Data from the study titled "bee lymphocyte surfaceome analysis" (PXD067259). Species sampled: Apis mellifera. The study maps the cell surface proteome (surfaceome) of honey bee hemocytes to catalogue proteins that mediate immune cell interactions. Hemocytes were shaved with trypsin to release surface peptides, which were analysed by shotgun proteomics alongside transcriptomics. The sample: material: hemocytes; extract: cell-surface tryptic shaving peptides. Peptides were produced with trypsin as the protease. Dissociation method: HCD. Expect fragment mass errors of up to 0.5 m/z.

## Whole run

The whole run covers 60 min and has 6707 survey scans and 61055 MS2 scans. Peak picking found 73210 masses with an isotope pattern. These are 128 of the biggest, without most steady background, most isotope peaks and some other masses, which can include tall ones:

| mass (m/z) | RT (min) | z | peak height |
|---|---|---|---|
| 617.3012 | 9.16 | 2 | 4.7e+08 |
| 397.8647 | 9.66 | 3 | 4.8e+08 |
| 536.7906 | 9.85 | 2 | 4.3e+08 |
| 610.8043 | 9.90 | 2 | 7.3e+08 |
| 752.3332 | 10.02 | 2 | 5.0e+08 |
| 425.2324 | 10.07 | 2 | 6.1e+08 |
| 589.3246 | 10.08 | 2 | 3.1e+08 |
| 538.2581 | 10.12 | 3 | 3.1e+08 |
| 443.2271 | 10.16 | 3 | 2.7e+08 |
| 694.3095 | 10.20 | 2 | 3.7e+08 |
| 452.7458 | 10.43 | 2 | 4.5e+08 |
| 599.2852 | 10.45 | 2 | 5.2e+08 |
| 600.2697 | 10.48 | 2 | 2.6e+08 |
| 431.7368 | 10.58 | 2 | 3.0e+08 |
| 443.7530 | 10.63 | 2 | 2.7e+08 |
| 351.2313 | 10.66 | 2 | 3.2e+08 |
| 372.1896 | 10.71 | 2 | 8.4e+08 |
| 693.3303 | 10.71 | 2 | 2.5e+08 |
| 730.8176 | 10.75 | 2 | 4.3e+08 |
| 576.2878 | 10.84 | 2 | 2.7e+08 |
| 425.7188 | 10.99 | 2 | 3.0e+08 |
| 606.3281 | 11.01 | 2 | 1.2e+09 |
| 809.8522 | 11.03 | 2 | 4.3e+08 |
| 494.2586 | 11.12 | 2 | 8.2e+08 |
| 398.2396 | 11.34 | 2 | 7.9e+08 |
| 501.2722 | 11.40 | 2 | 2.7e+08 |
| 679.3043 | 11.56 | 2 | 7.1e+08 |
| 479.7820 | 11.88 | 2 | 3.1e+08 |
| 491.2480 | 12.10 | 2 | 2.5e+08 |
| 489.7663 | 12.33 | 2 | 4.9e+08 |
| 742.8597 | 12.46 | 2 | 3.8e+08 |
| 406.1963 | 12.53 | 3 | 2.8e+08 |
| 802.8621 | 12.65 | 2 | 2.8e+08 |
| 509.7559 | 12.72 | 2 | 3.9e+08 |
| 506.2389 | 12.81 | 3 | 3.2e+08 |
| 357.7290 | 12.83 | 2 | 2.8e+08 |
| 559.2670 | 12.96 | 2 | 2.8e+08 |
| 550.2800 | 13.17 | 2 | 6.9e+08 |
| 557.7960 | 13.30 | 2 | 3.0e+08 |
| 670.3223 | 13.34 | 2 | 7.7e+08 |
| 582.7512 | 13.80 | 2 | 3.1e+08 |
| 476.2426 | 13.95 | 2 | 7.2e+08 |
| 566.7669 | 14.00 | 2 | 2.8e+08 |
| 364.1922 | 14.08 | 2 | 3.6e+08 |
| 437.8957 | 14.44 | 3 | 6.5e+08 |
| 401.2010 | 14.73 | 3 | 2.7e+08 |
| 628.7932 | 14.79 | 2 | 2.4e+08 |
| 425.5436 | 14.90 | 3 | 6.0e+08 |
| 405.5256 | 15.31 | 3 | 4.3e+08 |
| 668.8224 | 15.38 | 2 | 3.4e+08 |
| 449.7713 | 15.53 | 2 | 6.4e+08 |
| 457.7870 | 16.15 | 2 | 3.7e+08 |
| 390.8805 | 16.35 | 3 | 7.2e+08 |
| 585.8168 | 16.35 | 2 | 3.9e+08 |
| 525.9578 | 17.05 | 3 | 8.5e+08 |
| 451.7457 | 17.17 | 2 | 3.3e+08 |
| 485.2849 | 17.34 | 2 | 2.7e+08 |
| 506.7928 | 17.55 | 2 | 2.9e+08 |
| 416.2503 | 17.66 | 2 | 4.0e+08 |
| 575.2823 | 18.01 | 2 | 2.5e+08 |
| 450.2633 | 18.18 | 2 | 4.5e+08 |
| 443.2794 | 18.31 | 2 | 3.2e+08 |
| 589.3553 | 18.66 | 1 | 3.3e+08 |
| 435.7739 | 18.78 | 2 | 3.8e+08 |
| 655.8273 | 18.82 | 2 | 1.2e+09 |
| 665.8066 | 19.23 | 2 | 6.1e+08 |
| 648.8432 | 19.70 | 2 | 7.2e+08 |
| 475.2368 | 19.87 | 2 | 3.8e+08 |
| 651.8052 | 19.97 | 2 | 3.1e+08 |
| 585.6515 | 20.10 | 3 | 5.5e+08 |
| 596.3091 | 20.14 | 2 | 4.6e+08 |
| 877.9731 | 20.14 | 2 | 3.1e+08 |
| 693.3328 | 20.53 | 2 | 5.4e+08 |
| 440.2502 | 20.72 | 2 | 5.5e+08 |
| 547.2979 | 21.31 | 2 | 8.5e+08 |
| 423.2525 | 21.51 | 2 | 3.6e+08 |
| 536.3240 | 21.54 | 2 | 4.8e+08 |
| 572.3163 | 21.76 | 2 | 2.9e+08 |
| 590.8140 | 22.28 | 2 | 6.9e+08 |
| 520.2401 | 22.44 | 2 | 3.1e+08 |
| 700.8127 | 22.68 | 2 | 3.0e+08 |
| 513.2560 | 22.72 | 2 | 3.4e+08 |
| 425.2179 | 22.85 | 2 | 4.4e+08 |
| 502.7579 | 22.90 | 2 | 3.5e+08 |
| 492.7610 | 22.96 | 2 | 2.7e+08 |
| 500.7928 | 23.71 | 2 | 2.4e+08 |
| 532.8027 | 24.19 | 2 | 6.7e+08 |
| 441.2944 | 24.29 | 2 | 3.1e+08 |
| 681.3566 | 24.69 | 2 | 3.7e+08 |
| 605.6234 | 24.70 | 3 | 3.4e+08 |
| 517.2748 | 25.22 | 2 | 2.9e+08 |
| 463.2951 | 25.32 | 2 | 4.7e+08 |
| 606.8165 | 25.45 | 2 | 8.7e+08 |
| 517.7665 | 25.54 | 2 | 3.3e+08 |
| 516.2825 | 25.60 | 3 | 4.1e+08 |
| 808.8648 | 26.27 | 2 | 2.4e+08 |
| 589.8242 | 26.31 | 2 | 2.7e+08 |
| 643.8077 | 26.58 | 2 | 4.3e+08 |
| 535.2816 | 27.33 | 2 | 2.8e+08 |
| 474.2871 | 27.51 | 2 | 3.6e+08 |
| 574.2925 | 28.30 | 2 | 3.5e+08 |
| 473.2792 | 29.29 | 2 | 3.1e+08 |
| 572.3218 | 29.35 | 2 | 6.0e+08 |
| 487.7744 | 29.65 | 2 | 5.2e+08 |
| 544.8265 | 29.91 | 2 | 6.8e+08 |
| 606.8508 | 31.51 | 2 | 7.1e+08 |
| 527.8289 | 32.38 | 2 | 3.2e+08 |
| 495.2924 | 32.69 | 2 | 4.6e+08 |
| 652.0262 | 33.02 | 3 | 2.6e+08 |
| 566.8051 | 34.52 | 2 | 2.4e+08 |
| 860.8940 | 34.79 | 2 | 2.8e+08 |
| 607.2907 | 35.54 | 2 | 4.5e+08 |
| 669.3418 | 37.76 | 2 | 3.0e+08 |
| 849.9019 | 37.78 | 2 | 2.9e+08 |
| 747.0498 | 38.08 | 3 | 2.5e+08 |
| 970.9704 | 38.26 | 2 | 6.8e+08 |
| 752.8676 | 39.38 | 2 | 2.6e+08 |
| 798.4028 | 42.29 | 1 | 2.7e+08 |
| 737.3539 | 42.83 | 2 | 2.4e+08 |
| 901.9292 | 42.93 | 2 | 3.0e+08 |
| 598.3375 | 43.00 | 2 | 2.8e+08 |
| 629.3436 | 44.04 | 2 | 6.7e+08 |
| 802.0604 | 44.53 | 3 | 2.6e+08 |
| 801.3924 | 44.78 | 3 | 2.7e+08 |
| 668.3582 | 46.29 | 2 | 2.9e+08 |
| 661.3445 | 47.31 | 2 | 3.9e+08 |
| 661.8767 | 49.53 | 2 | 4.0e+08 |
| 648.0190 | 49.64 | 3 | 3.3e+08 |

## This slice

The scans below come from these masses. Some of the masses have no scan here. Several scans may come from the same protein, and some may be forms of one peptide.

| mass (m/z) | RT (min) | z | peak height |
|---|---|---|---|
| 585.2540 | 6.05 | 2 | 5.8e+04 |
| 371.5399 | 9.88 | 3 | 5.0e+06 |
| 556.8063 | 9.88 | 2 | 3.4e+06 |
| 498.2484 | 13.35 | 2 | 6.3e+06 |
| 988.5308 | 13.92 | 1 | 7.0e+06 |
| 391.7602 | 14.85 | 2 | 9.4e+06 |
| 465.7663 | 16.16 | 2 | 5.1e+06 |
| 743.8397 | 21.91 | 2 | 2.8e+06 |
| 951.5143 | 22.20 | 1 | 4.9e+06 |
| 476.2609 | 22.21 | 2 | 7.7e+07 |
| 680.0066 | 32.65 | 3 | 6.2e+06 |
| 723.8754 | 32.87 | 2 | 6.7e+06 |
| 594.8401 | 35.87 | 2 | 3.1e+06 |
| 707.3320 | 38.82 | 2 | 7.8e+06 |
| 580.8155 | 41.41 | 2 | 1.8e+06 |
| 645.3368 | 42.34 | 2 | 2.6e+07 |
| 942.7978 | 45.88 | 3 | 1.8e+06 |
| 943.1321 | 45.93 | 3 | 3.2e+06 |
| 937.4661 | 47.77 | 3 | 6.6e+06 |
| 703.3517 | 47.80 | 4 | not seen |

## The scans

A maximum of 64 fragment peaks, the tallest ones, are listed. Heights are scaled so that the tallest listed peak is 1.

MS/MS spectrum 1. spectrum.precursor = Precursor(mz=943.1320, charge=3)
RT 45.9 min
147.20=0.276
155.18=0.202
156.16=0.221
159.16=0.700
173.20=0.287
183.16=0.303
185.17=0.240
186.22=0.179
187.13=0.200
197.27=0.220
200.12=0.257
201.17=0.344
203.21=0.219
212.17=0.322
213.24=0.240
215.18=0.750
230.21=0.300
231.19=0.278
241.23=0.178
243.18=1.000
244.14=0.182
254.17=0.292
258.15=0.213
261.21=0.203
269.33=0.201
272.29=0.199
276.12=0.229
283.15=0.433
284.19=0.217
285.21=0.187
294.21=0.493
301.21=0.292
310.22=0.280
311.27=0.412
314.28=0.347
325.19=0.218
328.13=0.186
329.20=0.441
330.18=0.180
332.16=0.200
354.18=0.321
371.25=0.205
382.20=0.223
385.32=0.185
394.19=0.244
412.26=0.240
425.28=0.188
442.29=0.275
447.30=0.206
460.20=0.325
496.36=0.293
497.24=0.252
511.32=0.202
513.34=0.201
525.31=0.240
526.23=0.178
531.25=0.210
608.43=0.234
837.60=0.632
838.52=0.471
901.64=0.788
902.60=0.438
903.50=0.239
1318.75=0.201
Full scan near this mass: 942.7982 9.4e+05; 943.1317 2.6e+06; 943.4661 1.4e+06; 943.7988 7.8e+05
Possible sequences:
1. LEAGATVMVWSADIGASHEPPSNIVM(+15.99)K picked at isotope +1, 90%
Fragment annotation:
147.20=0.276 y1
155.18=0.202 ?
156.16=0.221 ?
159.16=0.700 immonium W
173.20=0.287 ?
183.16=0.303 ?
185.17=0.240 ?
186.22=0.179 ?
187.13=0.200 ?
197.27=0.220 y3(2+)
200.12=0.257 ?
201.17=0.344 ?
203.21=0.219 ?
212.17=0.322 ?
213.24=0.240 ?
215.18=0.750 a2
230.21=0.300 ?
231.19=0.278 ?
241.23=0.178 ?
243.18=1.000 b2
244.14=0.182 ?
254.17=0.292 ?
258.15=0.213 ?
261.21=0.203 ?
269.33=0.201 ?
272.29=0.199 ?
276.12=0.229 y2-18
283.15=0.433 ?
284.19=0.217 ?
285.21=0.187 ?
294.21=0.493 y2
301.21=0.292 ?
310.22=0.280 ?
311.27=0.412 ?
314.28=0.347 b3
325.19=0.218 ?
328.13=0.186 ?
329.20=0.441 ?
330.18=0.180 ?
332.16=0.200 ?
354.18=0.321 y6(2+)
371.25=0.205 b4
382.20=0.223 ?
385.32=0.185 ?
394.19=0.244 ?
412.26=0.240 ?
425.28=0.188 ?
442.29=0.275 b5
447.30=0.206 ?
460.20=0.325 ?
496.36=0.293 ?
497.24=0.252 ?
511.32=0.202 ?
513.34=0.201 ?
525.31=0.240 b6-18
526.23=0.178 ?
531.25=0.210 ?
608.43=0.234 ?
837.60=0.632 ?
838.52=0.471 ?
901.64=0.788 y8
902.60=0.438 y8 isotope
903.50=0.239 ?
1318.75=0.201 ?

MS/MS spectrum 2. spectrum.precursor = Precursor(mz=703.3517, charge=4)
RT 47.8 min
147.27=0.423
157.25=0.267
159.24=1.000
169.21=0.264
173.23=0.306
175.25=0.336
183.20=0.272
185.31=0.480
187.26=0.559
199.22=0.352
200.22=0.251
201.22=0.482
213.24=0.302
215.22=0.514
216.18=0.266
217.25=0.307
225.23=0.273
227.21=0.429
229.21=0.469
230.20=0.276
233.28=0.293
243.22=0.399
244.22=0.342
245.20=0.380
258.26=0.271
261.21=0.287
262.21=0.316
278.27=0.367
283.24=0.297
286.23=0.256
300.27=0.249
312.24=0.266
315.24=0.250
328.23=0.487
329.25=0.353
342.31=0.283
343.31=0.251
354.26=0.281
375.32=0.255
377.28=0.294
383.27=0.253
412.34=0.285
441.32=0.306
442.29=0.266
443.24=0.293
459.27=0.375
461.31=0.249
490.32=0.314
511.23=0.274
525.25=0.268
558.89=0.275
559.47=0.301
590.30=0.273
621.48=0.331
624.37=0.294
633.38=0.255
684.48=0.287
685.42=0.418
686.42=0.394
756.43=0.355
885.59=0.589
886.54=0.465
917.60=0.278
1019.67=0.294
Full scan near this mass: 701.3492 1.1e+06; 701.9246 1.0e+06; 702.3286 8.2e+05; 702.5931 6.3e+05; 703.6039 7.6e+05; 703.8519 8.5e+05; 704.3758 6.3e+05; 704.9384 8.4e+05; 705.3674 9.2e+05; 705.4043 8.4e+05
Possible sequences:
1. LEAGATVMVWSADIGASHEPPSNIVMK, 90%
Fragment annotation:
147.27=0.423 y1
157.25=0.267 ?
159.24=1.000 immonium W
169.21=0.264 ?
173.23=0.306 ?
175.25=0.336 ?
183.20=0.272 ?
185.31=0.480 ?
187.26=0.559 ?
199.22=0.352 ?
200.22=0.251 ?
201.22=0.482 ?
213.24=0.302 ?
215.22=0.514 a2
216.18=0.266 ?
217.25=0.307 ?
225.23=0.273 b2-18
227.21=0.429 ?
229.21=0.469 ?
230.20=0.276 ?
233.28=0.293 ?
243.22=0.399 b2
244.22=0.342 ?
245.20=0.380 ?
258.26=0.271 ?
261.21=0.287 y2-17
262.21=0.316 ?
278.27=0.367 y2
283.24=0.297 ?
286.23=0.256 a3
300.27=0.249 ?
312.24=0.266 ?
315.24=0.250 ?
328.23=0.487 ?
329.25=0.353 ?
342.31=0.283 ?
343.31=0.251 ?
354.26=0.281 ?
375.32=0.255 ?
377.28=0.294 y3
383.27=0.253 ?
412.34=0.285 ?
441.32=0.306 ?
442.29=0.266 ?
443.24=0.293 ?
459.27=0.375 ?
461.31=0.249 ?
490.32=0.314 y4
511.23=0.274 ?
525.25=0.268 ?
558.89=0.275 ?
559.47=0.301 ?
590.30=0.273 ?
621.48=0.331 ?
624.37=0.294 b7-18
633.38=0.255 ?
684.48=0.287 ?
685.42=0.418 ?
686.42=0.394 ?
756.43=0.355 ?
885.59=0.589 y8
886.54=0.465 ?
917.60=0.278 ?
1019.67=0.294 y19(2+)

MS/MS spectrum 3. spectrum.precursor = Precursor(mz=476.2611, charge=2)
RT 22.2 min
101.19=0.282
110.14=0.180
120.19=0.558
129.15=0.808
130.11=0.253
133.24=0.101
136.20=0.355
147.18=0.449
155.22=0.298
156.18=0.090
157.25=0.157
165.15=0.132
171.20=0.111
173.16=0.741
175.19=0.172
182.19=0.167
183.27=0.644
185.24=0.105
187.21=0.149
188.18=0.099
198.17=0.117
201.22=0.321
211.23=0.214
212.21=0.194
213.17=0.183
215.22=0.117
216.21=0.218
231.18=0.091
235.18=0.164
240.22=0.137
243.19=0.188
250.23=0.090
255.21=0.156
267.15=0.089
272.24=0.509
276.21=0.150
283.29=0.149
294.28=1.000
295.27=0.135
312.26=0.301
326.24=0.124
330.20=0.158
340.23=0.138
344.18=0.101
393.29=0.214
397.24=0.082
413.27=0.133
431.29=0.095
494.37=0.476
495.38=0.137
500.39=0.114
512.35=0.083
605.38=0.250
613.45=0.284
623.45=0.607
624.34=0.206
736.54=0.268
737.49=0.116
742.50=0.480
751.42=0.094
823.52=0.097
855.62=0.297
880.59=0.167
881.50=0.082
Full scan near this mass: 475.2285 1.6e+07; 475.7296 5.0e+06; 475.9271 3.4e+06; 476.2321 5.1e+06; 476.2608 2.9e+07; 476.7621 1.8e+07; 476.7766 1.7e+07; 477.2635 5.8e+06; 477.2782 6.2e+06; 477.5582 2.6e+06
Possible sequences:
1. AGSLETVFK, 99%
Fragment annotation:
101.19=0.282 a2
110.14=0.180 ?
120.19=0.558 immonium F
129.15=0.808 b2
130.11=0.253 ?
133.24=0.101 ?
136.20=0.355 ?
147.18=0.449 y1
155.22=0.298 ?
156.18=0.090 ?
157.25=0.157 ?
165.15=0.132 ?
171.20=0.111 ?
173.16=0.741 ?
175.19=0.172 ?
182.19=0.167 ?
183.27=0.644 ?
185.24=0.105 ?
187.21=0.149 ?
188.18=0.099 ?
198.17=0.117 b3-18
201.22=0.321 ?
211.23=0.214 ?
212.21=0.194 ?
213.17=0.183 ?
215.22=0.117 ?
216.21=0.218 b3
231.18=0.091 ?
235.18=0.164 ?
240.22=0.137 ?
243.19=0.188 ?
250.23=0.090 ?
255.21=0.156 ?
267.15=0.089 ?
272.24=0.509 ?
276.21=0.150 y2-18
283.29=0.149 ?
294.28=1.000 y2
295.27=0.135 ?
312.26=0.301 y5(2+)
326.24=0.124 ?
330.20=0.158 ?
340.23=0.138 ?
344.18=0.101 ?
393.29=0.214 y3
397.24=0.082 ?
413.27=0.133 ?
431.29=0.095 ?
494.37=0.476 y4
495.38=0.137 y4 isotope
500.39=0.114 ?
512.35=0.083 ?
605.38=0.250 y5-18
613.45=0.284 ?
623.45=0.607 y5
624.34=0.206 y5 isotope
736.54=0.268 y6
737.49=0.116 y6 isotope
742.50=0.480 ?
751.42=0.094 ?
823.52=0.097 y7
855.62=0.297 ?
880.59=0.167 y8
881.50=0.082 y8 isotope

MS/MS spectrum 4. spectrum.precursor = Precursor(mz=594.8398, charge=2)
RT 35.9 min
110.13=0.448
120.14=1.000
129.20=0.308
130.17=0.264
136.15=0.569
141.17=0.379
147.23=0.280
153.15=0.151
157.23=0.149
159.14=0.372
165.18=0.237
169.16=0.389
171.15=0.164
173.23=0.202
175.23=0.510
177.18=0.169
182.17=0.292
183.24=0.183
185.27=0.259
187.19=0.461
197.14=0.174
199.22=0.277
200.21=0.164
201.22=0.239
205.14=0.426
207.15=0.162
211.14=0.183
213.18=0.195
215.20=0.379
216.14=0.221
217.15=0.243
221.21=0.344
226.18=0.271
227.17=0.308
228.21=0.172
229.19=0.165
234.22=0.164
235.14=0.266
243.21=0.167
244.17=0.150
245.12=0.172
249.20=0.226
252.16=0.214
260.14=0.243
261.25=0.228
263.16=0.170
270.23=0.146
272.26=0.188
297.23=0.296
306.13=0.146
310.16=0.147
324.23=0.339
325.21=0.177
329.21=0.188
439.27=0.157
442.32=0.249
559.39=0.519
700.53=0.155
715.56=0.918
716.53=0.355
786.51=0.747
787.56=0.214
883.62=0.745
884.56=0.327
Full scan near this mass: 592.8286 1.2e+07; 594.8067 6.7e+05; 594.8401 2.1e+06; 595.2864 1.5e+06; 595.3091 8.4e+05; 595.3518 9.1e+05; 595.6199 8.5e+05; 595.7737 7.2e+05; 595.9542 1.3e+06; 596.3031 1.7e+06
Possible sequences:
1. FGTPAGVSALIR, 99%
Fragment annotation:
110.13=0.448 ?
120.14=1.000 ?
129.20=0.308 ?
130.17=0.264 ?
136.15=0.569 ?
141.17=0.379 ?
147.23=0.280 ?
153.15=0.151 ?
157.23=0.149 y1-18
159.14=0.372 ?
165.18=0.237 ?
169.16=0.389 ?
171.15=0.164 ?
173.23=0.202 ?
175.23=0.510 y1
177.18=0.169 a2
182.17=0.292 ?
183.24=0.183 ?
185.27=0.259 ?
187.19=0.461 b2-18
197.14=0.174 ?
199.22=0.277 ?
200.21=0.164 ?
201.22=0.239 ?
205.14=0.426 b2
207.15=0.162 ?
211.14=0.183 ?
213.18=0.195 ?
215.20=0.379 ?
216.14=0.221 ?
217.15=0.243 ?
221.21=0.344 ?
226.18=0.271 ?
227.17=0.308 ?
228.21=0.172 ?
229.19=0.165 ?
234.22=0.164 ?
235.14=0.266 ?
243.21=0.167 ?
244.17=0.150 ?
245.12=0.172 ?
249.20=0.226 ?
252.16=0.214 ?
260.14=0.243 ?
261.25=0.228 ?
263.16=0.170 ?
270.23=0.146 y2-18
272.26=0.188 ?
297.23=0.296 ?
306.13=0.146 b3
310.16=0.147 ?
324.23=0.339 ?
325.21=0.177 ?
329.21=0.188 ?
439.27=0.157 ?
442.32=0.249 y9(2+)
559.39=0.519 y5
700.53=0.155 ?
715.56=0.918 y7
716.53=0.355 y7 isotope
786.51=0.747 y8
787.56=0.214 y8 isotope
883.62=0.745 y9
884.56=0.327 y9 isotope

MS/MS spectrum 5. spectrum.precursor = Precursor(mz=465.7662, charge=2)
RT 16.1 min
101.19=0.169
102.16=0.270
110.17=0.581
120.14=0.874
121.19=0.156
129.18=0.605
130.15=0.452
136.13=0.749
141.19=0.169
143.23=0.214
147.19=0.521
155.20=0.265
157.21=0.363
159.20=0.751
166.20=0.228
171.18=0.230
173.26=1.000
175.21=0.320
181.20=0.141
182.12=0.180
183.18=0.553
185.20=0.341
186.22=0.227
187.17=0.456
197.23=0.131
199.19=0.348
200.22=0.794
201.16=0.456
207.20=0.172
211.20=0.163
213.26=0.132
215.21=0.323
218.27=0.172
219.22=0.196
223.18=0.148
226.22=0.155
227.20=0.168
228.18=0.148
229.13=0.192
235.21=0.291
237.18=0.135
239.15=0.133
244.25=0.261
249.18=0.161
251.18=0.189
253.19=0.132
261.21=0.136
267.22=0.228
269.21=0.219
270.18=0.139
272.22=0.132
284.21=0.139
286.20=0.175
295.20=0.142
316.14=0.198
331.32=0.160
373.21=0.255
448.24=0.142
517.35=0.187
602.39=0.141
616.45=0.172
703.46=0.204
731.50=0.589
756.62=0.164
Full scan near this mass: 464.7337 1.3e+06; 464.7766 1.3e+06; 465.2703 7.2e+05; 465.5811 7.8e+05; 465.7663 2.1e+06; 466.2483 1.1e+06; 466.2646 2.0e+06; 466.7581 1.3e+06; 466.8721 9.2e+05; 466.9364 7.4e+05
Possible sequences: no peptide assigned

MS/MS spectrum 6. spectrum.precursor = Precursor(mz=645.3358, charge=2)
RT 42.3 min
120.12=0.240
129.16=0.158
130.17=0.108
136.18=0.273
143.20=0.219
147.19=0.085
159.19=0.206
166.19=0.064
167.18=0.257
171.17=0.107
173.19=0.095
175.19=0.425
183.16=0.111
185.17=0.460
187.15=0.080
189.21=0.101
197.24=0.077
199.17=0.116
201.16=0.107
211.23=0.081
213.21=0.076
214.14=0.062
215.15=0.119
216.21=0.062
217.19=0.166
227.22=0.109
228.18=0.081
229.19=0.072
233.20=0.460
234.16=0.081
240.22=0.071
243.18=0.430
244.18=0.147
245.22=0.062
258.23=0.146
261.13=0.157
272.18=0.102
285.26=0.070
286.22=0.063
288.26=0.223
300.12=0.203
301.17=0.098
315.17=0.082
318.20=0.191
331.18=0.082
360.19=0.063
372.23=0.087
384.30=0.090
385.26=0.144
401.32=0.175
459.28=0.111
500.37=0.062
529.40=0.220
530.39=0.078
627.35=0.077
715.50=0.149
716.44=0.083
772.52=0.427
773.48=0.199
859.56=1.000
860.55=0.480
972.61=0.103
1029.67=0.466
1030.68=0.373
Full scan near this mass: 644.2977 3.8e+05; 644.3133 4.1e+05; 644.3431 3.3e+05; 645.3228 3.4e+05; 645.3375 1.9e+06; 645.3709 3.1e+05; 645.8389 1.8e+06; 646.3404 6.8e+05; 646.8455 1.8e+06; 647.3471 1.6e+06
Possible sequences:
1. EMGLSGWQIIR, 99%
Fragment annotation:
120.12=0.240 ?
129.16=0.158 ?
130.17=0.108 ?
136.18=0.273 ?
143.20=0.219 ?
147.19=0.085 ?
159.19=0.206 immonium W
166.19=0.064 ?
167.18=0.257 ?
171.17=0.107 ?
173.19=0.095 ?
175.19=0.425 y1
183.16=0.111 ?
185.17=0.460 ?
187.15=0.080 ?
189.21=0.101 ?
197.24=0.077 ?
199.17=0.116 ?
201.16=0.107 ?
211.23=0.081 ?
213.21=0.076 ?
214.14=0.062 ?
215.15=0.119 ?
216.21=0.062 ?
217.19=0.166 ?
227.22=0.109 ?
228.18=0.081 ?
229.19=0.072 ?
233.20=0.460 a2
234.16=0.081 ?
240.22=0.071 ?
243.18=0.430 b2-18
244.18=0.147 ?
245.22=0.062 ?
258.23=0.146 ?
261.13=0.157 b2
272.18=0.102 ?
285.26=0.070 ?
286.22=0.063 ?
288.26=0.223 y2
300.12=0.203 b3-18
301.17=0.098 ?
315.17=0.082 ?
318.20=0.191 b3
331.18=0.082 ?
360.19=0.063 ?
372.23=0.087 ?
384.30=0.090 y3-17
385.26=0.144 ?
401.32=0.175 y3
459.28=0.111 ?
500.37=0.062 b5-18
529.40=0.220 y4
530.39=0.078 y4 isotope
627.35=0.077 ?
715.50=0.149 y5
716.44=0.083 y5 isotope
772.52=0.427 y6
773.48=0.199 y6 isotope
859.56=1.000 y7
860.55=0.480 y7 isotope
972.61=0.103 y8
1029.67=0.466 y9
1030.68=0.373 y9 isotope

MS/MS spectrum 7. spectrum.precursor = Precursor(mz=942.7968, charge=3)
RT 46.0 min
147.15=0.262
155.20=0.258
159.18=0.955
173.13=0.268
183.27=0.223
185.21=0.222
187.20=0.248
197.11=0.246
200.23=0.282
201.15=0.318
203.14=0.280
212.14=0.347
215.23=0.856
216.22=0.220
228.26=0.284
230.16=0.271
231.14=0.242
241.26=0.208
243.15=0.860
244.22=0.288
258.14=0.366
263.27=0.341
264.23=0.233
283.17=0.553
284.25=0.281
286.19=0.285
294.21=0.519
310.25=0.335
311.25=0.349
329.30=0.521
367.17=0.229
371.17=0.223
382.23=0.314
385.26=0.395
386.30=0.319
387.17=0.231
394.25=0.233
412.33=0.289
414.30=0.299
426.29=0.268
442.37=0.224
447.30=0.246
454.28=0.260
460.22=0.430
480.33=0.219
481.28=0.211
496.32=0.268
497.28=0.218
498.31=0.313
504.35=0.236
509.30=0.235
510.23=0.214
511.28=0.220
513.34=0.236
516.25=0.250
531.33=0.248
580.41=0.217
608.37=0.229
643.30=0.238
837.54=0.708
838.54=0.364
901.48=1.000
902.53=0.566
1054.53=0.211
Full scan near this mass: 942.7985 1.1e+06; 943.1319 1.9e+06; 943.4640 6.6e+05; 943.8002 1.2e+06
Compared with scan 2, this peptide measures about 15.99 Da heavier. Shared peaks include that scan's b2 and y1. Moved by the same mass: scan 2's y2 to 294.21, y8 to 901.48.
Possible sequences:
1. LEAGATVMVWSADIGASHEPPSNIVM(+15.99)K, 90%
Fragment annotation:
147.15=0.262 y1
155.20=0.258 ?
159.18=0.955 immonium W
173.13=0.268 ?
183.27=0.223 ?
185.21=0.222 ?
187.20=0.248 ?
197.11=0.246 y3(2+)
200.23=0.282 ?
201.15=0.318 ?
203.14=0.280 ?
212.14=0.347 ?
215.23=0.856 a2
216.22=0.220 ?
228.26=0.284 ?
230.16=0.271 ?
231.14=0.242 ?
241.26=0.208 ?
243.15=0.860 b2
244.22=0.288 ?
258.14=0.366 ?
263.27=0.341 ?
264.23=0.233 ?
283.17=0.553 ?
284.25=0.281 ?
286.19=0.285 a3
294.21=0.519 y2
310.25=0.335 ?
311.25=0.349 ?
329.30=0.521 ?
367.17=0.229 ?
371.17=0.223 b4
382.23=0.314 ?
385.26=0.395 ?
386.30=0.319 ?
387.17=0.231 ?
394.25=0.233 ?
412.33=0.289 ?
414.30=0.299 ?
426.29=0.268 ?
442.37=0.224 b5
447.30=0.246 ?
454.28=0.260 ?
460.22=0.430 ?
480.33=0.219 ?
481.28=0.211 ?
496.32=0.268 ?
497.28=0.218 ?
498.31=0.313 ?
504.35=0.236 ?
509.30=0.235 ?
510.23=0.214 ?
511.28=0.220 ?
513.34=0.236 ?
516.25=0.250 ?
531.33=0.248 ?
580.41=0.217 ?
608.37=0.229 ?
643.30=0.238 ?
837.54=0.708 ?
838.54=0.364 ?
901.48=1.000 y8
902.53=0.566 y8 isotope
1054.53=0.211 ?

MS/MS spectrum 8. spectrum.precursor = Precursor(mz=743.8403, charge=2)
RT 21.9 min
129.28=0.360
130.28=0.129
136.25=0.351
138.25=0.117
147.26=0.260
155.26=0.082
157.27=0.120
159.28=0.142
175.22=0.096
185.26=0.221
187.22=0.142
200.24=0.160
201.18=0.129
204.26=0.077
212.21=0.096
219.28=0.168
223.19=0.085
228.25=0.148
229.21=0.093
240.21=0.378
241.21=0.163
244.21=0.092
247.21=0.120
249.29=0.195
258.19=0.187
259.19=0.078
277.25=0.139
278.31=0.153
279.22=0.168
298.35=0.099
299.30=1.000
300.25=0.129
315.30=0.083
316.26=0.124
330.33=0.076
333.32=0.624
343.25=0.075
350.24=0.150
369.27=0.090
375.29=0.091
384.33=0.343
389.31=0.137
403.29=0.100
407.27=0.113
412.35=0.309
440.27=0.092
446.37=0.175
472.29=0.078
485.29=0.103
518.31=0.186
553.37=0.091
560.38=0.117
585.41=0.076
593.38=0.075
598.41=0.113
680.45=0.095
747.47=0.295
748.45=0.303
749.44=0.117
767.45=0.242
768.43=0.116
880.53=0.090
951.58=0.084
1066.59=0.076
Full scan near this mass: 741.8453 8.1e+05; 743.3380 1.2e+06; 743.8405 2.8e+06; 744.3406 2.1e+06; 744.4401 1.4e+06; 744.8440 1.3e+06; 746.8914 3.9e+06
Possible sequences:
1. EQYDAISSSVEMK, 99%
Fragment annotation:
129.28=0.360 y1-18
130.28=0.129 ?
136.25=0.351 immonium Y
138.25=0.117 ?
147.26=0.260 y1
155.26=0.082 ?
157.27=0.120 ?
159.28=0.142 ?
175.22=0.096 ?
185.26=0.221 ?
187.22=0.142 ?
200.24=0.160 ?
201.18=0.129 ?
204.26=0.077 ?
212.21=0.096 ?
219.28=0.168 ?
223.19=0.085 ?
228.25=0.148 ?
229.21=0.093 ?
240.21=0.378 b2-18
241.21=0.163 ?
244.21=0.092 ?
247.21=0.120 ?
249.29=0.195 ?
258.19=0.187 b2
259.19=0.078 ?
277.25=0.139 ?
278.31=0.153 y2
279.22=0.168 ?
298.35=0.099 ?
299.30=1.000 ?
300.25=0.129 ?
315.30=0.083 ?
316.26=0.124 ?
330.33=0.076 ?
333.32=0.624 ?
343.25=0.075 ?
350.24=0.150 ?
369.27=0.090 ?
375.29=0.091 ?
384.33=0.343 y7(2+)
389.31=0.137 y3-18
403.29=0.100 b3-18
407.27=0.113 y3
412.35=0.309 ?
440.27=0.092 ?
446.37=0.175 ?
472.29=0.078 ?
485.29=0.103 ?
518.31=0.186 b4-18
553.37=0.091 ?
560.38=0.117 ?
585.41=0.076 ?
593.38=0.075 y5
598.41=0.113 ?
680.45=0.095 y6
747.47=0.295 ?
748.45=0.303 ?
749.44=0.117 ?
767.45=0.242 y7
768.43=0.116 y7 isotope
880.53=0.090 y8
951.58=0.084 y9
1066.59=0.076 y10

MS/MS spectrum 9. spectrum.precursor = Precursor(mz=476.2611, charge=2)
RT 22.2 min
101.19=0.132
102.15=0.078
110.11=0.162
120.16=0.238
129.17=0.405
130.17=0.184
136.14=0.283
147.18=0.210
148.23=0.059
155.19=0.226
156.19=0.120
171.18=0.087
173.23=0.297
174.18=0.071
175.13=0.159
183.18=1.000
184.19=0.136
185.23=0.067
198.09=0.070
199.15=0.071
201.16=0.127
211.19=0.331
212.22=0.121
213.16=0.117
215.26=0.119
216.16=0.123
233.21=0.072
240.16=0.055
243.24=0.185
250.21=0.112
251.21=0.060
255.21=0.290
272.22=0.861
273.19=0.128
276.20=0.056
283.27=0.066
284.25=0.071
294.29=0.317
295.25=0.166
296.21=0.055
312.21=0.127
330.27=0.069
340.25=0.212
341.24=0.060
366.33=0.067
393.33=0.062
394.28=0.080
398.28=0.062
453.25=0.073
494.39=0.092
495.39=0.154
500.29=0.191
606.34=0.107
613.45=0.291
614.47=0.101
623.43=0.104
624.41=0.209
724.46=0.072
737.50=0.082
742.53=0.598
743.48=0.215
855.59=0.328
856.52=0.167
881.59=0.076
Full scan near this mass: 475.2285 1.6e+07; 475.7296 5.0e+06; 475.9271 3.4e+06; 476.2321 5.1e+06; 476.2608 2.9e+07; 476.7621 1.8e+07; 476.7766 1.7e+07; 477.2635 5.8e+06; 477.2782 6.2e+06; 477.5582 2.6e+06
The same precursor as scan 3 and at about the same time. Recurring here: that scan's b2, b3, y1, y2, y3, y4 and y5.
Possible sequences:
1. AGSLETVFK, 90%
Fragment annotation:
101.19=0.132 a2
102.15=0.078 ?
110.11=0.162 ?
120.16=0.238 immonium F
129.17=0.405 b2
130.17=0.184 ?
136.14=0.283 ?
147.18=0.210 y1
148.23=0.059 ?
155.19=0.226 ?
156.19=0.120 ?
171.18=0.087 ?
173.23=0.297 ?
174.18=0.071 ?
175.13=0.159 ?
183.18=1.000 ?
184.19=0.136 ?
185.23=0.067 ?
198.09=0.070 b3-18
199.15=0.071 b3-17
201.16=0.127 ?
211.19=0.331 ?
212.22=0.121 ?
213.16=0.117 ?
215.26=0.119 ?
216.16=0.123 b3
233.21=0.072 ?
240.16=0.055 ?
243.24=0.185 ?
250.21=0.112 ?
251.21=0.060 ?
255.21=0.290 ?
272.22=0.861 ?
273.19=0.128 ?
276.20=0.056 y2-18
283.27=0.066 ?
284.25=0.071 ?
294.29=0.317 y2
295.25=0.166 ?
296.21=0.055 ?
312.21=0.127 ?
330.27=0.069 ?
340.25=0.212 ?
341.24=0.060 ?
366.33=0.067 ?
393.33=0.062 y3
394.28=0.080 ?
398.28=0.062 ?
453.25=0.073 ?
494.39=0.092 y4
495.39=0.154 ?
500.29=0.191 ?
606.34=0.107 y5-17
613.45=0.291 ?
614.47=0.101 ?
623.43=0.104 y5
624.41=0.209 ?
724.46=0.072 ?
737.50=0.082 ?
742.53=0.598 ?
743.48=0.215 ?
855.59=0.328 ?
856.52=0.167 ?
881.59=0.076 ?

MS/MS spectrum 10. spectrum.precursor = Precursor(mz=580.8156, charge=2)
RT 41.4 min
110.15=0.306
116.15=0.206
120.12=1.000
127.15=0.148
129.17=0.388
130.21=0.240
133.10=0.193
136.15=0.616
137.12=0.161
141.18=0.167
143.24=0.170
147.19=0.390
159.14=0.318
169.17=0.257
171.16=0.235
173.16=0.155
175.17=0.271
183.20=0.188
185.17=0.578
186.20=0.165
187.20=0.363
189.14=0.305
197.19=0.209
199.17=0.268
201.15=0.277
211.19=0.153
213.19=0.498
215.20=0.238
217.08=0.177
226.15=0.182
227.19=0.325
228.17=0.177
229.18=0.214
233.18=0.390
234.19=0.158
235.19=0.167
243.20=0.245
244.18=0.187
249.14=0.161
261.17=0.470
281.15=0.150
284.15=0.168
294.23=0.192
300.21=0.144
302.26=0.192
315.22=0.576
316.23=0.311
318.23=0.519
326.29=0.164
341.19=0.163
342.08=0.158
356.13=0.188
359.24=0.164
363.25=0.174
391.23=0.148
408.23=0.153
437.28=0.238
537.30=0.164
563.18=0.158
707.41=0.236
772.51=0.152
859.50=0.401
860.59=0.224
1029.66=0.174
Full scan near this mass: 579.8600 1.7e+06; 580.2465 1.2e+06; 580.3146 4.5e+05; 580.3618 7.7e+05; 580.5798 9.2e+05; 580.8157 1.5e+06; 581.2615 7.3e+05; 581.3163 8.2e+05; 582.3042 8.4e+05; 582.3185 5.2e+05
Relative to scan 6, the neutral mass is about 129.04 Da lighter. The peaks in common include scan 6's y1, y6, y7 and y9. Shifted by that mass: scan 6's b3 to 189.14 (b2 here).
Possible sequences:
1. MGLSGWQIIR, 70%
Fragment annotation:
110.15=0.306 ?
116.15=0.206 ?
120.12=1.000 ?
127.15=0.148 ?
129.17=0.388 ?
130.21=0.240 ?
133.10=0.193 ?
136.15=0.616 ?
137.12=0.161 ?
141.18=0.167 ?
143.24=0.170 ?
147.19=0.390 ?
159.14=0.318 immonium W
169.17=0.257 ?
171.16=0.235 b2-18
173.16=0.155 ?
175.17=0.271 y1
183.20=0.188 ?
185.17=0.578 ?
186.20=0.165 ?
187.20=0.363 ?
189.14=0.305 b2
197.19=0.209 ?
199.17=0.268 ?
201.15=0.277 ?
211.19=0.153 ?
213.19=0.498 ?
215.20=0.238 ?
217.08=0.177 ?
226.15=0.182 ?
227.19=0.325 ?
228.17=0.177 ?
229.18=0.214 ?
233.18=0.390 ?
234.19=0.158 ?
235.19=0.167 ?
243.20=0.245 ?
244.18=0.187 ?
249.14=0.161 ?
261.17=0.470 ?
281.15=0.150 ?
284.15=0.168 b3-18
294.23=0.192 ?
300.21=0.144 ?
302.26=0.192 b3
315.22=0.576 ?
316.23=0.311 ?
318.23=0.519 ?
326.29=0.164 ?
341.19=0.163 ?
342.08=0.158 ?
356.13=0.188 ?
359.24=0.164 ?
363.25=0.174 ?
391.23=0.148 ?
408.23=0.153 ?
437.28=0.238 ?
537.30=0.164 ?
563.18=0.158 ?
707.41=0.236 ?
772.51=0.152 y6
859.50=0.401 y7
860.59=0.224 y7 isotope
1029.66=0.174 y9

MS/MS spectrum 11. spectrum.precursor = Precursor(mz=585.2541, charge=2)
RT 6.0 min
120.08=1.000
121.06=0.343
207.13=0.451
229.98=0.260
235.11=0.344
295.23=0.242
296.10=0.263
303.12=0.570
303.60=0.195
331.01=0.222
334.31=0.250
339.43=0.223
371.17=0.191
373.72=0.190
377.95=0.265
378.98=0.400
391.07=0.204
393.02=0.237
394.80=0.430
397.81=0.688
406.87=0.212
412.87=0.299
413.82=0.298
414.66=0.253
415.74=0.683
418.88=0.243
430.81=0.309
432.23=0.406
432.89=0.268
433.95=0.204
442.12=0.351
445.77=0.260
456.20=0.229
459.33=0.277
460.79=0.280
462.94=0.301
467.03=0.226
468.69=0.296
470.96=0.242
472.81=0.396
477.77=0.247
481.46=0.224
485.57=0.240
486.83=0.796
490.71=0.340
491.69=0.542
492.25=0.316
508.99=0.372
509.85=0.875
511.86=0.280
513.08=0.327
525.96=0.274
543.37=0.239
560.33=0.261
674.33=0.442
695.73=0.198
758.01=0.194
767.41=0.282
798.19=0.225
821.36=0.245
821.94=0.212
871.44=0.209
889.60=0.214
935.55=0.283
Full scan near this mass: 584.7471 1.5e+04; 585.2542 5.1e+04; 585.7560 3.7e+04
Possible sequences:
1. FSNM(+15.99)NQEQR, 99%
Fragment annotation:
120.08=1.000 ?
121.06=0.343 ?
207.13=0.451 a2
229.98=0.260 ?
235.11=0.344 b2
295.23=0.242 ?
296.10=0.263 ?
303.12=0.570 y2
303.60=0.195 ?
331.01=0.222 b3-18
334.31=0.250 ?
339.43=0.223 ?
371.17=0.191 ?
373.72=0.190 ?
377.95=0.265 ?
378.98=0.400 ?
391.07=0.204 ?
393.02=0.237 ?
394.80=0.430 ?
397.81=0.688 ?
406.87=0.212 ?
412.87=0.299 ?
413.82=0.298 ?
414.66=0.253 ?
415.74=0.683 ?
418.88=0.243 ?
430.81=0.309 ?
432.23=0.406 y3
432.89=0.268 ?
433.95=0.204 ?
442.12=0.351 ?
445.77=0.260 ?
456.20=0.229 ?
459.33=0.277 ?
460.79=0.280 ?
462.94=0.301 ?
467.03=0.226 ?
468.69=0.296 ?
470.96=0.242 ?
472.81=0.396 ?
477.77=0.247 ?
481.46=0.224 ?
485.57=0.240 ?
486.83=0.796 ?
490.71=0.340 ?
491.69=0.542 ?
492.25=0.316 ?
508.99=0.372 ?
509.85=0.875 ?
511.86=0.280 y8(2+)
513.08=0.327 ?
525.96=0.274 ?
543.37=0.239 ?
560.33=0.261 y4
674.33=0.442 y5
695.73=0.198 ?
758.01=0.194 ?
767.41=0.282 ?
798.19=0.225 ?
821.36=0.245 y6
821.94=0.212 ?
871.44=0.209 ?
889.60=0.214 ?
935.55=0.283 y7

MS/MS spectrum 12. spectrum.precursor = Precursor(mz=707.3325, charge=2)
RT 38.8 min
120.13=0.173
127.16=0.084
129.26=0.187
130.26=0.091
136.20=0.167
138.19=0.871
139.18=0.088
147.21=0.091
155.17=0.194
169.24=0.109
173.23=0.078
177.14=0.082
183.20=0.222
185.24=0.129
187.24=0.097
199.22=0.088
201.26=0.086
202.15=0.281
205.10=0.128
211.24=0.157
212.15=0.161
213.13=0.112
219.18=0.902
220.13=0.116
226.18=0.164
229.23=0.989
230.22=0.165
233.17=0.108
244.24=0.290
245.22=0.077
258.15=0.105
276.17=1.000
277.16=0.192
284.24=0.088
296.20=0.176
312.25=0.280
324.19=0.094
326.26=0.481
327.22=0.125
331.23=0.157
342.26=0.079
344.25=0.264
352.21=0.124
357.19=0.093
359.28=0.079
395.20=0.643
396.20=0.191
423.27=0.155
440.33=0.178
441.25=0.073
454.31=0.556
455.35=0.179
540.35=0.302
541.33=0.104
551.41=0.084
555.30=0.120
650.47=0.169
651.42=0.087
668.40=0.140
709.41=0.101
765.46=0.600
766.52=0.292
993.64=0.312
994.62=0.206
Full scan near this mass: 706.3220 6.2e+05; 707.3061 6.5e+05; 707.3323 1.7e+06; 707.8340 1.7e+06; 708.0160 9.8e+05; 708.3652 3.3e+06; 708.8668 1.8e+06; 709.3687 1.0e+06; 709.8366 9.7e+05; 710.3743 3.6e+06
Possible sequences: no reliable match

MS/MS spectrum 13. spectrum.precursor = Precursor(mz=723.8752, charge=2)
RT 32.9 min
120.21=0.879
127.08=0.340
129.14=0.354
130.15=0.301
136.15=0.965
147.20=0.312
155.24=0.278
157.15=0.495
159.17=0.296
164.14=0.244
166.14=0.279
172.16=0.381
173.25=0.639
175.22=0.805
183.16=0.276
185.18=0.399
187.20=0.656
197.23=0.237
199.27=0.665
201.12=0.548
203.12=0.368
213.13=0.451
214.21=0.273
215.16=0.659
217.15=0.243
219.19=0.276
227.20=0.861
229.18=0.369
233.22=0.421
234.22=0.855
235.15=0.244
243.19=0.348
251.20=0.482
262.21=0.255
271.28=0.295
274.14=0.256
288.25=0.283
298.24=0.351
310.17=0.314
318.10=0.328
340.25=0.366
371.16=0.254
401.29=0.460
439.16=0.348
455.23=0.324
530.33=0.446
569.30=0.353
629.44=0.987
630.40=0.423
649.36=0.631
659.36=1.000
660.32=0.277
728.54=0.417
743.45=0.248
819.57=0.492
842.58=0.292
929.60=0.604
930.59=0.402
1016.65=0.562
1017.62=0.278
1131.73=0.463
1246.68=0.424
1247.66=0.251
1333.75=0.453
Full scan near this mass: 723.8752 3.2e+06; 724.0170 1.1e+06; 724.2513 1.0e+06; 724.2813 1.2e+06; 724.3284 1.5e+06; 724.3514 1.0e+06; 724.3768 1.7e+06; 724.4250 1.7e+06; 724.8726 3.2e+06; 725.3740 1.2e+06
Possible sequences:
1. LSDDSSNVVELIR, 99%
Fragment annotation:
120.21=0.879 ?
127.08=0.340 ?
129.14=0.354 ?
130.15=0.301 ?
136.15=0.965 ?
147.20=0.312 ?
155.24=0.278 ?
157.15=0.495 y1-18
159.17=0.296 ?
164.14=0.244 ?
166.14=0.279 ?
172.16=0.381 ?
173.25=0.639 a2
175.22=0.805 y1
183.16=0.276 b2-18
185.18=0.399 ?
187.20=0.656 ?
197.23=0.237 ?
199.27=0.665 ?
201.12=0.548 b2
203.12=0.368 ?
213.13=0.451 ?
214.21=0.273 ?
215.16=0.659 ?
217.15=0.243 ?
219.19=0.276 ?
227.20=0.861 ?
229.18=0.369 ?
233.22=0.421 ?
234.22=0.855 ?
235.15=0.244 ?
243.19=0.348 ?
251.20=0.482 ?
262.21=0.255 ?
271.28=0.295 y2-17
274.14=0.256 ?
288.25=0.283 y2 or a3
298.24=0.351 b3-18
310.17=0.314 ?
318.10=0.328 ?
340.25=0.366 ?
371.16=0.254 ?
401.29=0.460 y3
439.16=0.348 ?
455.23=0.324 ?
530.33=0.446 y4
569.30=0.353 ?
629.44=0.987 y5
630.40=0.423 y5 isotope
649.36=0.631 ?
659.36=1.000 ?
660.32=0.277 ?
728.54=0.417 y6
743.45=0.248 ?
819.57=0.492 ?
842.58=0.292 y7
929.60=0.604 y8
930.59=0.402 y8 isotope
1016.65=0.562 y9
1017.62=0.278 y9 isotope
1131.73=0.463 y10
1246.68=0.424 y11
1247.66=0.251 y11 isotope
1333.75=0.453 y12

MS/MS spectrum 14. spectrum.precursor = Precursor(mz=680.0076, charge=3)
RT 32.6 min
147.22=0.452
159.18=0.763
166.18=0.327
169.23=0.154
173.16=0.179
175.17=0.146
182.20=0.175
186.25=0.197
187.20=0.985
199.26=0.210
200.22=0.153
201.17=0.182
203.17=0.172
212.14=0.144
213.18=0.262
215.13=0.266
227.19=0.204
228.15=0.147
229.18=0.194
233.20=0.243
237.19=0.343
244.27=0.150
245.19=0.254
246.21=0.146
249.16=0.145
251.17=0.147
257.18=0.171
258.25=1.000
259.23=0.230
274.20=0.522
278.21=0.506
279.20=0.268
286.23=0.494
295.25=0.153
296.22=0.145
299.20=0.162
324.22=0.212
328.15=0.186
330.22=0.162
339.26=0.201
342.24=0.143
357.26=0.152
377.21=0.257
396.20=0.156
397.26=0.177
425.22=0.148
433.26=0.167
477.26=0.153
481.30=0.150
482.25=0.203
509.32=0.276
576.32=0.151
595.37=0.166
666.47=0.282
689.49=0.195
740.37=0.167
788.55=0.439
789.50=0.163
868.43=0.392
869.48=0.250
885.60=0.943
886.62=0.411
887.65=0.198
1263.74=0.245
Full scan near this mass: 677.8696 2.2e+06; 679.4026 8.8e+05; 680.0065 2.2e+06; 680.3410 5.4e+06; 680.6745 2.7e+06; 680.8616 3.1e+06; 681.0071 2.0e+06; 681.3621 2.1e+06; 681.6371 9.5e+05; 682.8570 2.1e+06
Compared with scan 2, the neutral mass is about 772.38 Da lighter. Shared peaks include scan 2's y1, y2, y3 and y8.
Possible sequences:
1. VWSADIGASHEPPSNIVMK, 99%
Fragment annotation:
147.22=0.452 y1
159.18=0.763 immonium W
166.18=0.327 ?
169.23=0.154 ?
173.16=0.179 ?
175.17=0.146 ?
182.20=0.175 ?
186.25=0.197 ?
187.20=0.985 b3(2+)
199.26=0.210 ?
200.22=0.153 ?
201.17=0.182 ?
203.17=0.172 ?
212.14=0.144 ?
213.18=0.262 ?
215.13=0.266 ?
227.19=0.204 ?
228.15=0.147 ?
229.18=0.194 ?
233.20=0.243 ?
237.19=0.343 ?
244.27=0.150 ?
245.19=0.254 ?
246.21=0.146 ?
249.16=0.145 ?
251.17=0.147 ?
257.18=0.171 ?
258.25=1.000 a2
259.23=0.230 ?
274.20=0.522 ?
278.21=0.506 y2
279.20=0.268 ?
286.23=0.494 b2
295.25=0.153 ?
296.22=0.145 ?
299.20=0.162 ?
324.22=0.212 ?
328.15=0.186 ?
330.22=0.162 ?
339.26=0.201 ?
342.24=0.143 ?
357.26=0.152 ?
377.21=0.257 y3
396.20=0.156 ?
397.26=0.177 ?
425.22=0.148 ?
433.26=0.167 ?
477.26=0.153 ?
481.30=0.150 ?
482.25=0.203 ?
509.32=0.276 ?
576.32=0.151 y10(2+)
595.37=0.166 ?
666.47=0.282 ?
689.49=0.195 ?
740.37=0.167 y14(2+)
788.55=0.439 y7
789.50=0.163 y7 isotope
868.43=0.392 ?
869.48=0.250 ?
885.60=0.943 y8
886.62=0.411 y8 isotope
887.65=0.198 ?
1263.74=0.245 ?

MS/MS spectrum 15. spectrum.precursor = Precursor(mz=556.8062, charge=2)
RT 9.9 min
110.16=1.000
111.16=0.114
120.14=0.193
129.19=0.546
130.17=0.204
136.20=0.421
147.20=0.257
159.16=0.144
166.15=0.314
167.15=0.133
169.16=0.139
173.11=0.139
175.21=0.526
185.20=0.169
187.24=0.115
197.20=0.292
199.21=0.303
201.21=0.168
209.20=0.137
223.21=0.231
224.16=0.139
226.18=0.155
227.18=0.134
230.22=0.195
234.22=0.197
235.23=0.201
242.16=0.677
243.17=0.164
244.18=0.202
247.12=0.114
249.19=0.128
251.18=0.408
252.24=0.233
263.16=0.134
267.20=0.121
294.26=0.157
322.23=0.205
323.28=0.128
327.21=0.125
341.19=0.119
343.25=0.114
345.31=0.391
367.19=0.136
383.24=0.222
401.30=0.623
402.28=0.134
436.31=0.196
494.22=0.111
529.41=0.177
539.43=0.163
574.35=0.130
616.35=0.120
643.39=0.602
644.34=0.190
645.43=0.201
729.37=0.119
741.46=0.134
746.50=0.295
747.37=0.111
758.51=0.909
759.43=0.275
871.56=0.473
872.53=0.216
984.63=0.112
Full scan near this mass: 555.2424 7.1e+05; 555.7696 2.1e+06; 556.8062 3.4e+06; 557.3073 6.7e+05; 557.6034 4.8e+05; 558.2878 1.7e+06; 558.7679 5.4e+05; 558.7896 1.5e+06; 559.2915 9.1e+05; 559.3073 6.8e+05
Possible sequences:
1. GALLDNKPER, 98%
Fragment annotation:
110.16=1.000 ?
111.16=0.114 ?
120.14=0.193 ?
129.19=0.546 b2
130.17=0.204 ?
136.20=0.421 ?
147.20=0.257 ?
159.16=0.144 ?
166.15=0.314 ?
167.15=0.133 ?
169.16=0.139 ?
173.11=0.139 ?
175.21=0.526 y1
185.20=0.169 ?
187.24=0.115 ?
197.20=0.292 ?
199.21=0.303 ?
201.21=0.168 ?
209.20=0.137 ?
223.21=0.231 ?
224.16=0.139 ?
226.18=0.155 ?
227.18=0.134 ?
230.22=0.195 ?
234.22=0.197 ?
235.23=0.201 ?
242.16=0.677 b3
243.17=0.164 ?
244.18=0.202 ?
247.12=0.114 ?
249.19=0.128 ?
251.18=0.408 ?
252.24=0.233 ?
263.16=0.134 ?
267.20=0.121 ?
294.26=0.157 ?
322.23=0.205 y5(2+)
323.28=0.128 ?
327.21=0.125 ?
341.19=0.119 ?
343.25=0.114 ?
345.31=0.391 ?
367.19=0.136 ?
383.24=0.222 y3-18
401.30=0.623 y3
402.28=0.134 y3 isotope
436.31=0.196 y7(2+)
494.22=0.111 ?
529.41=0.177 y4
539.43=0.163 ?
574.35=0.130 ?
616.35=0.120 ?
643.39=0.602 y5
644.34=0.190 y5 isotope
645.43=0.201 ?
729.37=0.119 ?
741.46=0.134 y6-17
746.50=0.295 ?
747.37=0.111 ?
758.51=0.909 y6
759.43=0.275 y6 isotope
871.56=0.473 y7
872.53=0.216 y7 isotope
984.63=0.112 y8

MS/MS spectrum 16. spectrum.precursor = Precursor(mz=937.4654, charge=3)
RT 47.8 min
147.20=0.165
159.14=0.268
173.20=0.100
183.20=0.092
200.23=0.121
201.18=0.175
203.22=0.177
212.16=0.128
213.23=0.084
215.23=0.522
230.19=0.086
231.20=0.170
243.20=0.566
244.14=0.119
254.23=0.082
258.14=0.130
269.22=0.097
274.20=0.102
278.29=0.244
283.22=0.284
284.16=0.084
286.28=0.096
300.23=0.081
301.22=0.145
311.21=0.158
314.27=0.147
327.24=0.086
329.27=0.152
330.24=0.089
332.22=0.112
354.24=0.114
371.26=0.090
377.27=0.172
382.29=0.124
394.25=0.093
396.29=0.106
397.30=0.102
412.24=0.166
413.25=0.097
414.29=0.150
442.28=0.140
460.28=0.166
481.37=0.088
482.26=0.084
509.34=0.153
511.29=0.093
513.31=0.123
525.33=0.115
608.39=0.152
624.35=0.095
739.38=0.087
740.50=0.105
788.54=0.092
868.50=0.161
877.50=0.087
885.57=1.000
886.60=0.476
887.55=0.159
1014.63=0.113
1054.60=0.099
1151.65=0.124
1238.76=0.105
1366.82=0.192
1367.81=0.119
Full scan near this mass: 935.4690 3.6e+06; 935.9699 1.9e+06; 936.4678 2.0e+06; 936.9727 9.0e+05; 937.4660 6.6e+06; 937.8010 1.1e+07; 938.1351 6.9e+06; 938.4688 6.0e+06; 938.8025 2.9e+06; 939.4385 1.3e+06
Same neutral mass as scan 2, at another charge and at about the same time. Recurring here: scan 2's b2, y1, y2, y3 and y8.
Possible sequences:
1. LEAGATVMVWSADIGASHEPPSNIVMK, 99%
Fragment annotation:
147.20=0.165 y1
159.14=0.268 immonium W
173.20=0.100 ?
183.20=0.092 ?
200.23=0.121 ?
201.18=0.175 ?
203.22=0.177 ?
212.16=0.128 ?
213.23=0.084 ?
215.23=0.522 a2
230.19=0.086 ?
231.20=0.170 ?
243.20=0.566 b2
244.14=0.119 ?
254.23=0.082 ?
258.14=0.130 ?
269.22=0.097 ?
274.20=0.102 ?
278.29=0.244 y2
283.22=0.284 ?
284.16=0.084 ?
286.28=0.096 a3
300.23=0.081 ?
301.22=0.145 ?
311.21=0.158 ?
314.27=0.147 b3
327.24=0.086 ?
329.27=0.152 ?
330.24=0.089 ?
332.22=0.112 ?
354.24=0.114 ?
371.26=0.090 b4
377.27=0.172 y3
382.29=0.124 ?
394.25=0.093 ?
396.29=0.106 ?
397.30=0.102 ?
412.24=0.166 ?
413.25=0.097 ?
414.29=0.150 a5
442.28=0.140 b5
460.28=0.166 ?
481.37=0.088 ?
482.26=0.084 ?
509.34=0.153 ?
511.29=0.093 ?
513.31=0.123 ?
525.33=0.115 b6-18
608.39=0.152 ?
624.35=0.095 b7-18
739.38=0.087 ?
740.50=0.105 y14(2+)
788.54=0.092 y7
868.50=0.161 ?
877.50=0.087 ?
885.57=1.000 y8
886.60=0.476 y8 isotope
887.55=0.159 ?
1014.63=0.113 y9
1054.60=0.099 ?
1151.65=0.124 y10
1238.76=0.105 y11
1366.82=0.192 y13
1367.81=0.119 y13 isotope

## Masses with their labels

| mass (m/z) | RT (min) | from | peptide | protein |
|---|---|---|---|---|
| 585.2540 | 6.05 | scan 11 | FSNM(+15.99)NQEQR | Innexin (A0A7M7MWB3) |
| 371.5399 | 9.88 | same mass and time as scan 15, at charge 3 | GALLDNKPER | Innexin (A0A7M7MWB3) |
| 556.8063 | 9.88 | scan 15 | GALLDNKPER | Innexin (A0A7M7MWB3) |
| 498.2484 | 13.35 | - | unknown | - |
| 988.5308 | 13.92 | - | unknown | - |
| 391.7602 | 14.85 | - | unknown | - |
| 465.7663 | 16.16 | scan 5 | unknown | - |
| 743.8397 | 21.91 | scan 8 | EQYDAISSSVEMK | Integrin beta (A0A7M7MS21) |
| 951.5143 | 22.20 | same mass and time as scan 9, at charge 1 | AGSLETVFK | Lamin-C isoform X1 (A0A7M7IPV2) |
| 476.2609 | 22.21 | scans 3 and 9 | AGSLETVFK | Lamin-C isoform X1 (A0A7M7IPV2) |
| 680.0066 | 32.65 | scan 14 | VWSADIGASHEPPSNIVMK | Lamin-C isoform X1 (A0A7M7IPV2) |
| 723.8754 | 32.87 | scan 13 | LSDDSSNVVELIR | Integrin beta (A0A7M7MS21) |
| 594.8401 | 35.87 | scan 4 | FGTPAGVSALIR | Innexin (A0A7M7MWB3) |
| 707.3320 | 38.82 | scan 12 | unknown | - |
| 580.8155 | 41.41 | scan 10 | MGLSGWQIIR (uncertain) | Lamin-C isoform X1 (A0A7M7IPV2), if the peptide is right |
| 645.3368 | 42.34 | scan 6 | EMGLSGWQIIR | Lamin-C isoform X1 (A0A7M7IPV2) |
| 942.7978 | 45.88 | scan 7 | LEAGATVMVWSADIGASHEPPSNIVM(+15.99)K | Lamin-C isoform X1 (A0A7M7IPV2) |
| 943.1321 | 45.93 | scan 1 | LEAGATVMVWSADIGASHEPPSNIVM(+15.99)K picked at isotope +1 | Lamin-C isoform X1 (A0A7M7IPV2) |
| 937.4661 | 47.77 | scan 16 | LEAGATVMVWSADIGASHEPPSNIVMK | Lamin-C isoform X1 (A0A7M7IPV2) |
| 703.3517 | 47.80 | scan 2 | LEAGATVMVWSADIGASHEPPSNIVMK | Lamin-C isoform X1 (A0A7M7IPV2) |

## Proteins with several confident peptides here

- Scans 1, 2, 3, 6, 7, 9, 14 and 16: 4 peptides of Lamin-C isoform X1 (LOC413222, A0A7M7IPV2). These scans cover residues 477-487, 489-497 and 504-530 of its 633 residues. Scan 10 may belong here too.
- Scans 4, 11 and 15: 3 peptides of Innexin (551165, A0A7M7MWB3). These scans cover residues 151-160, 221-229 and 314-325 of its 396 residues.
- Scans 8 and 13: 2 peptides of Integrin beta (LOC406097, A0A7M7MS21). These scans cover residues 394-419 of its 841 residues.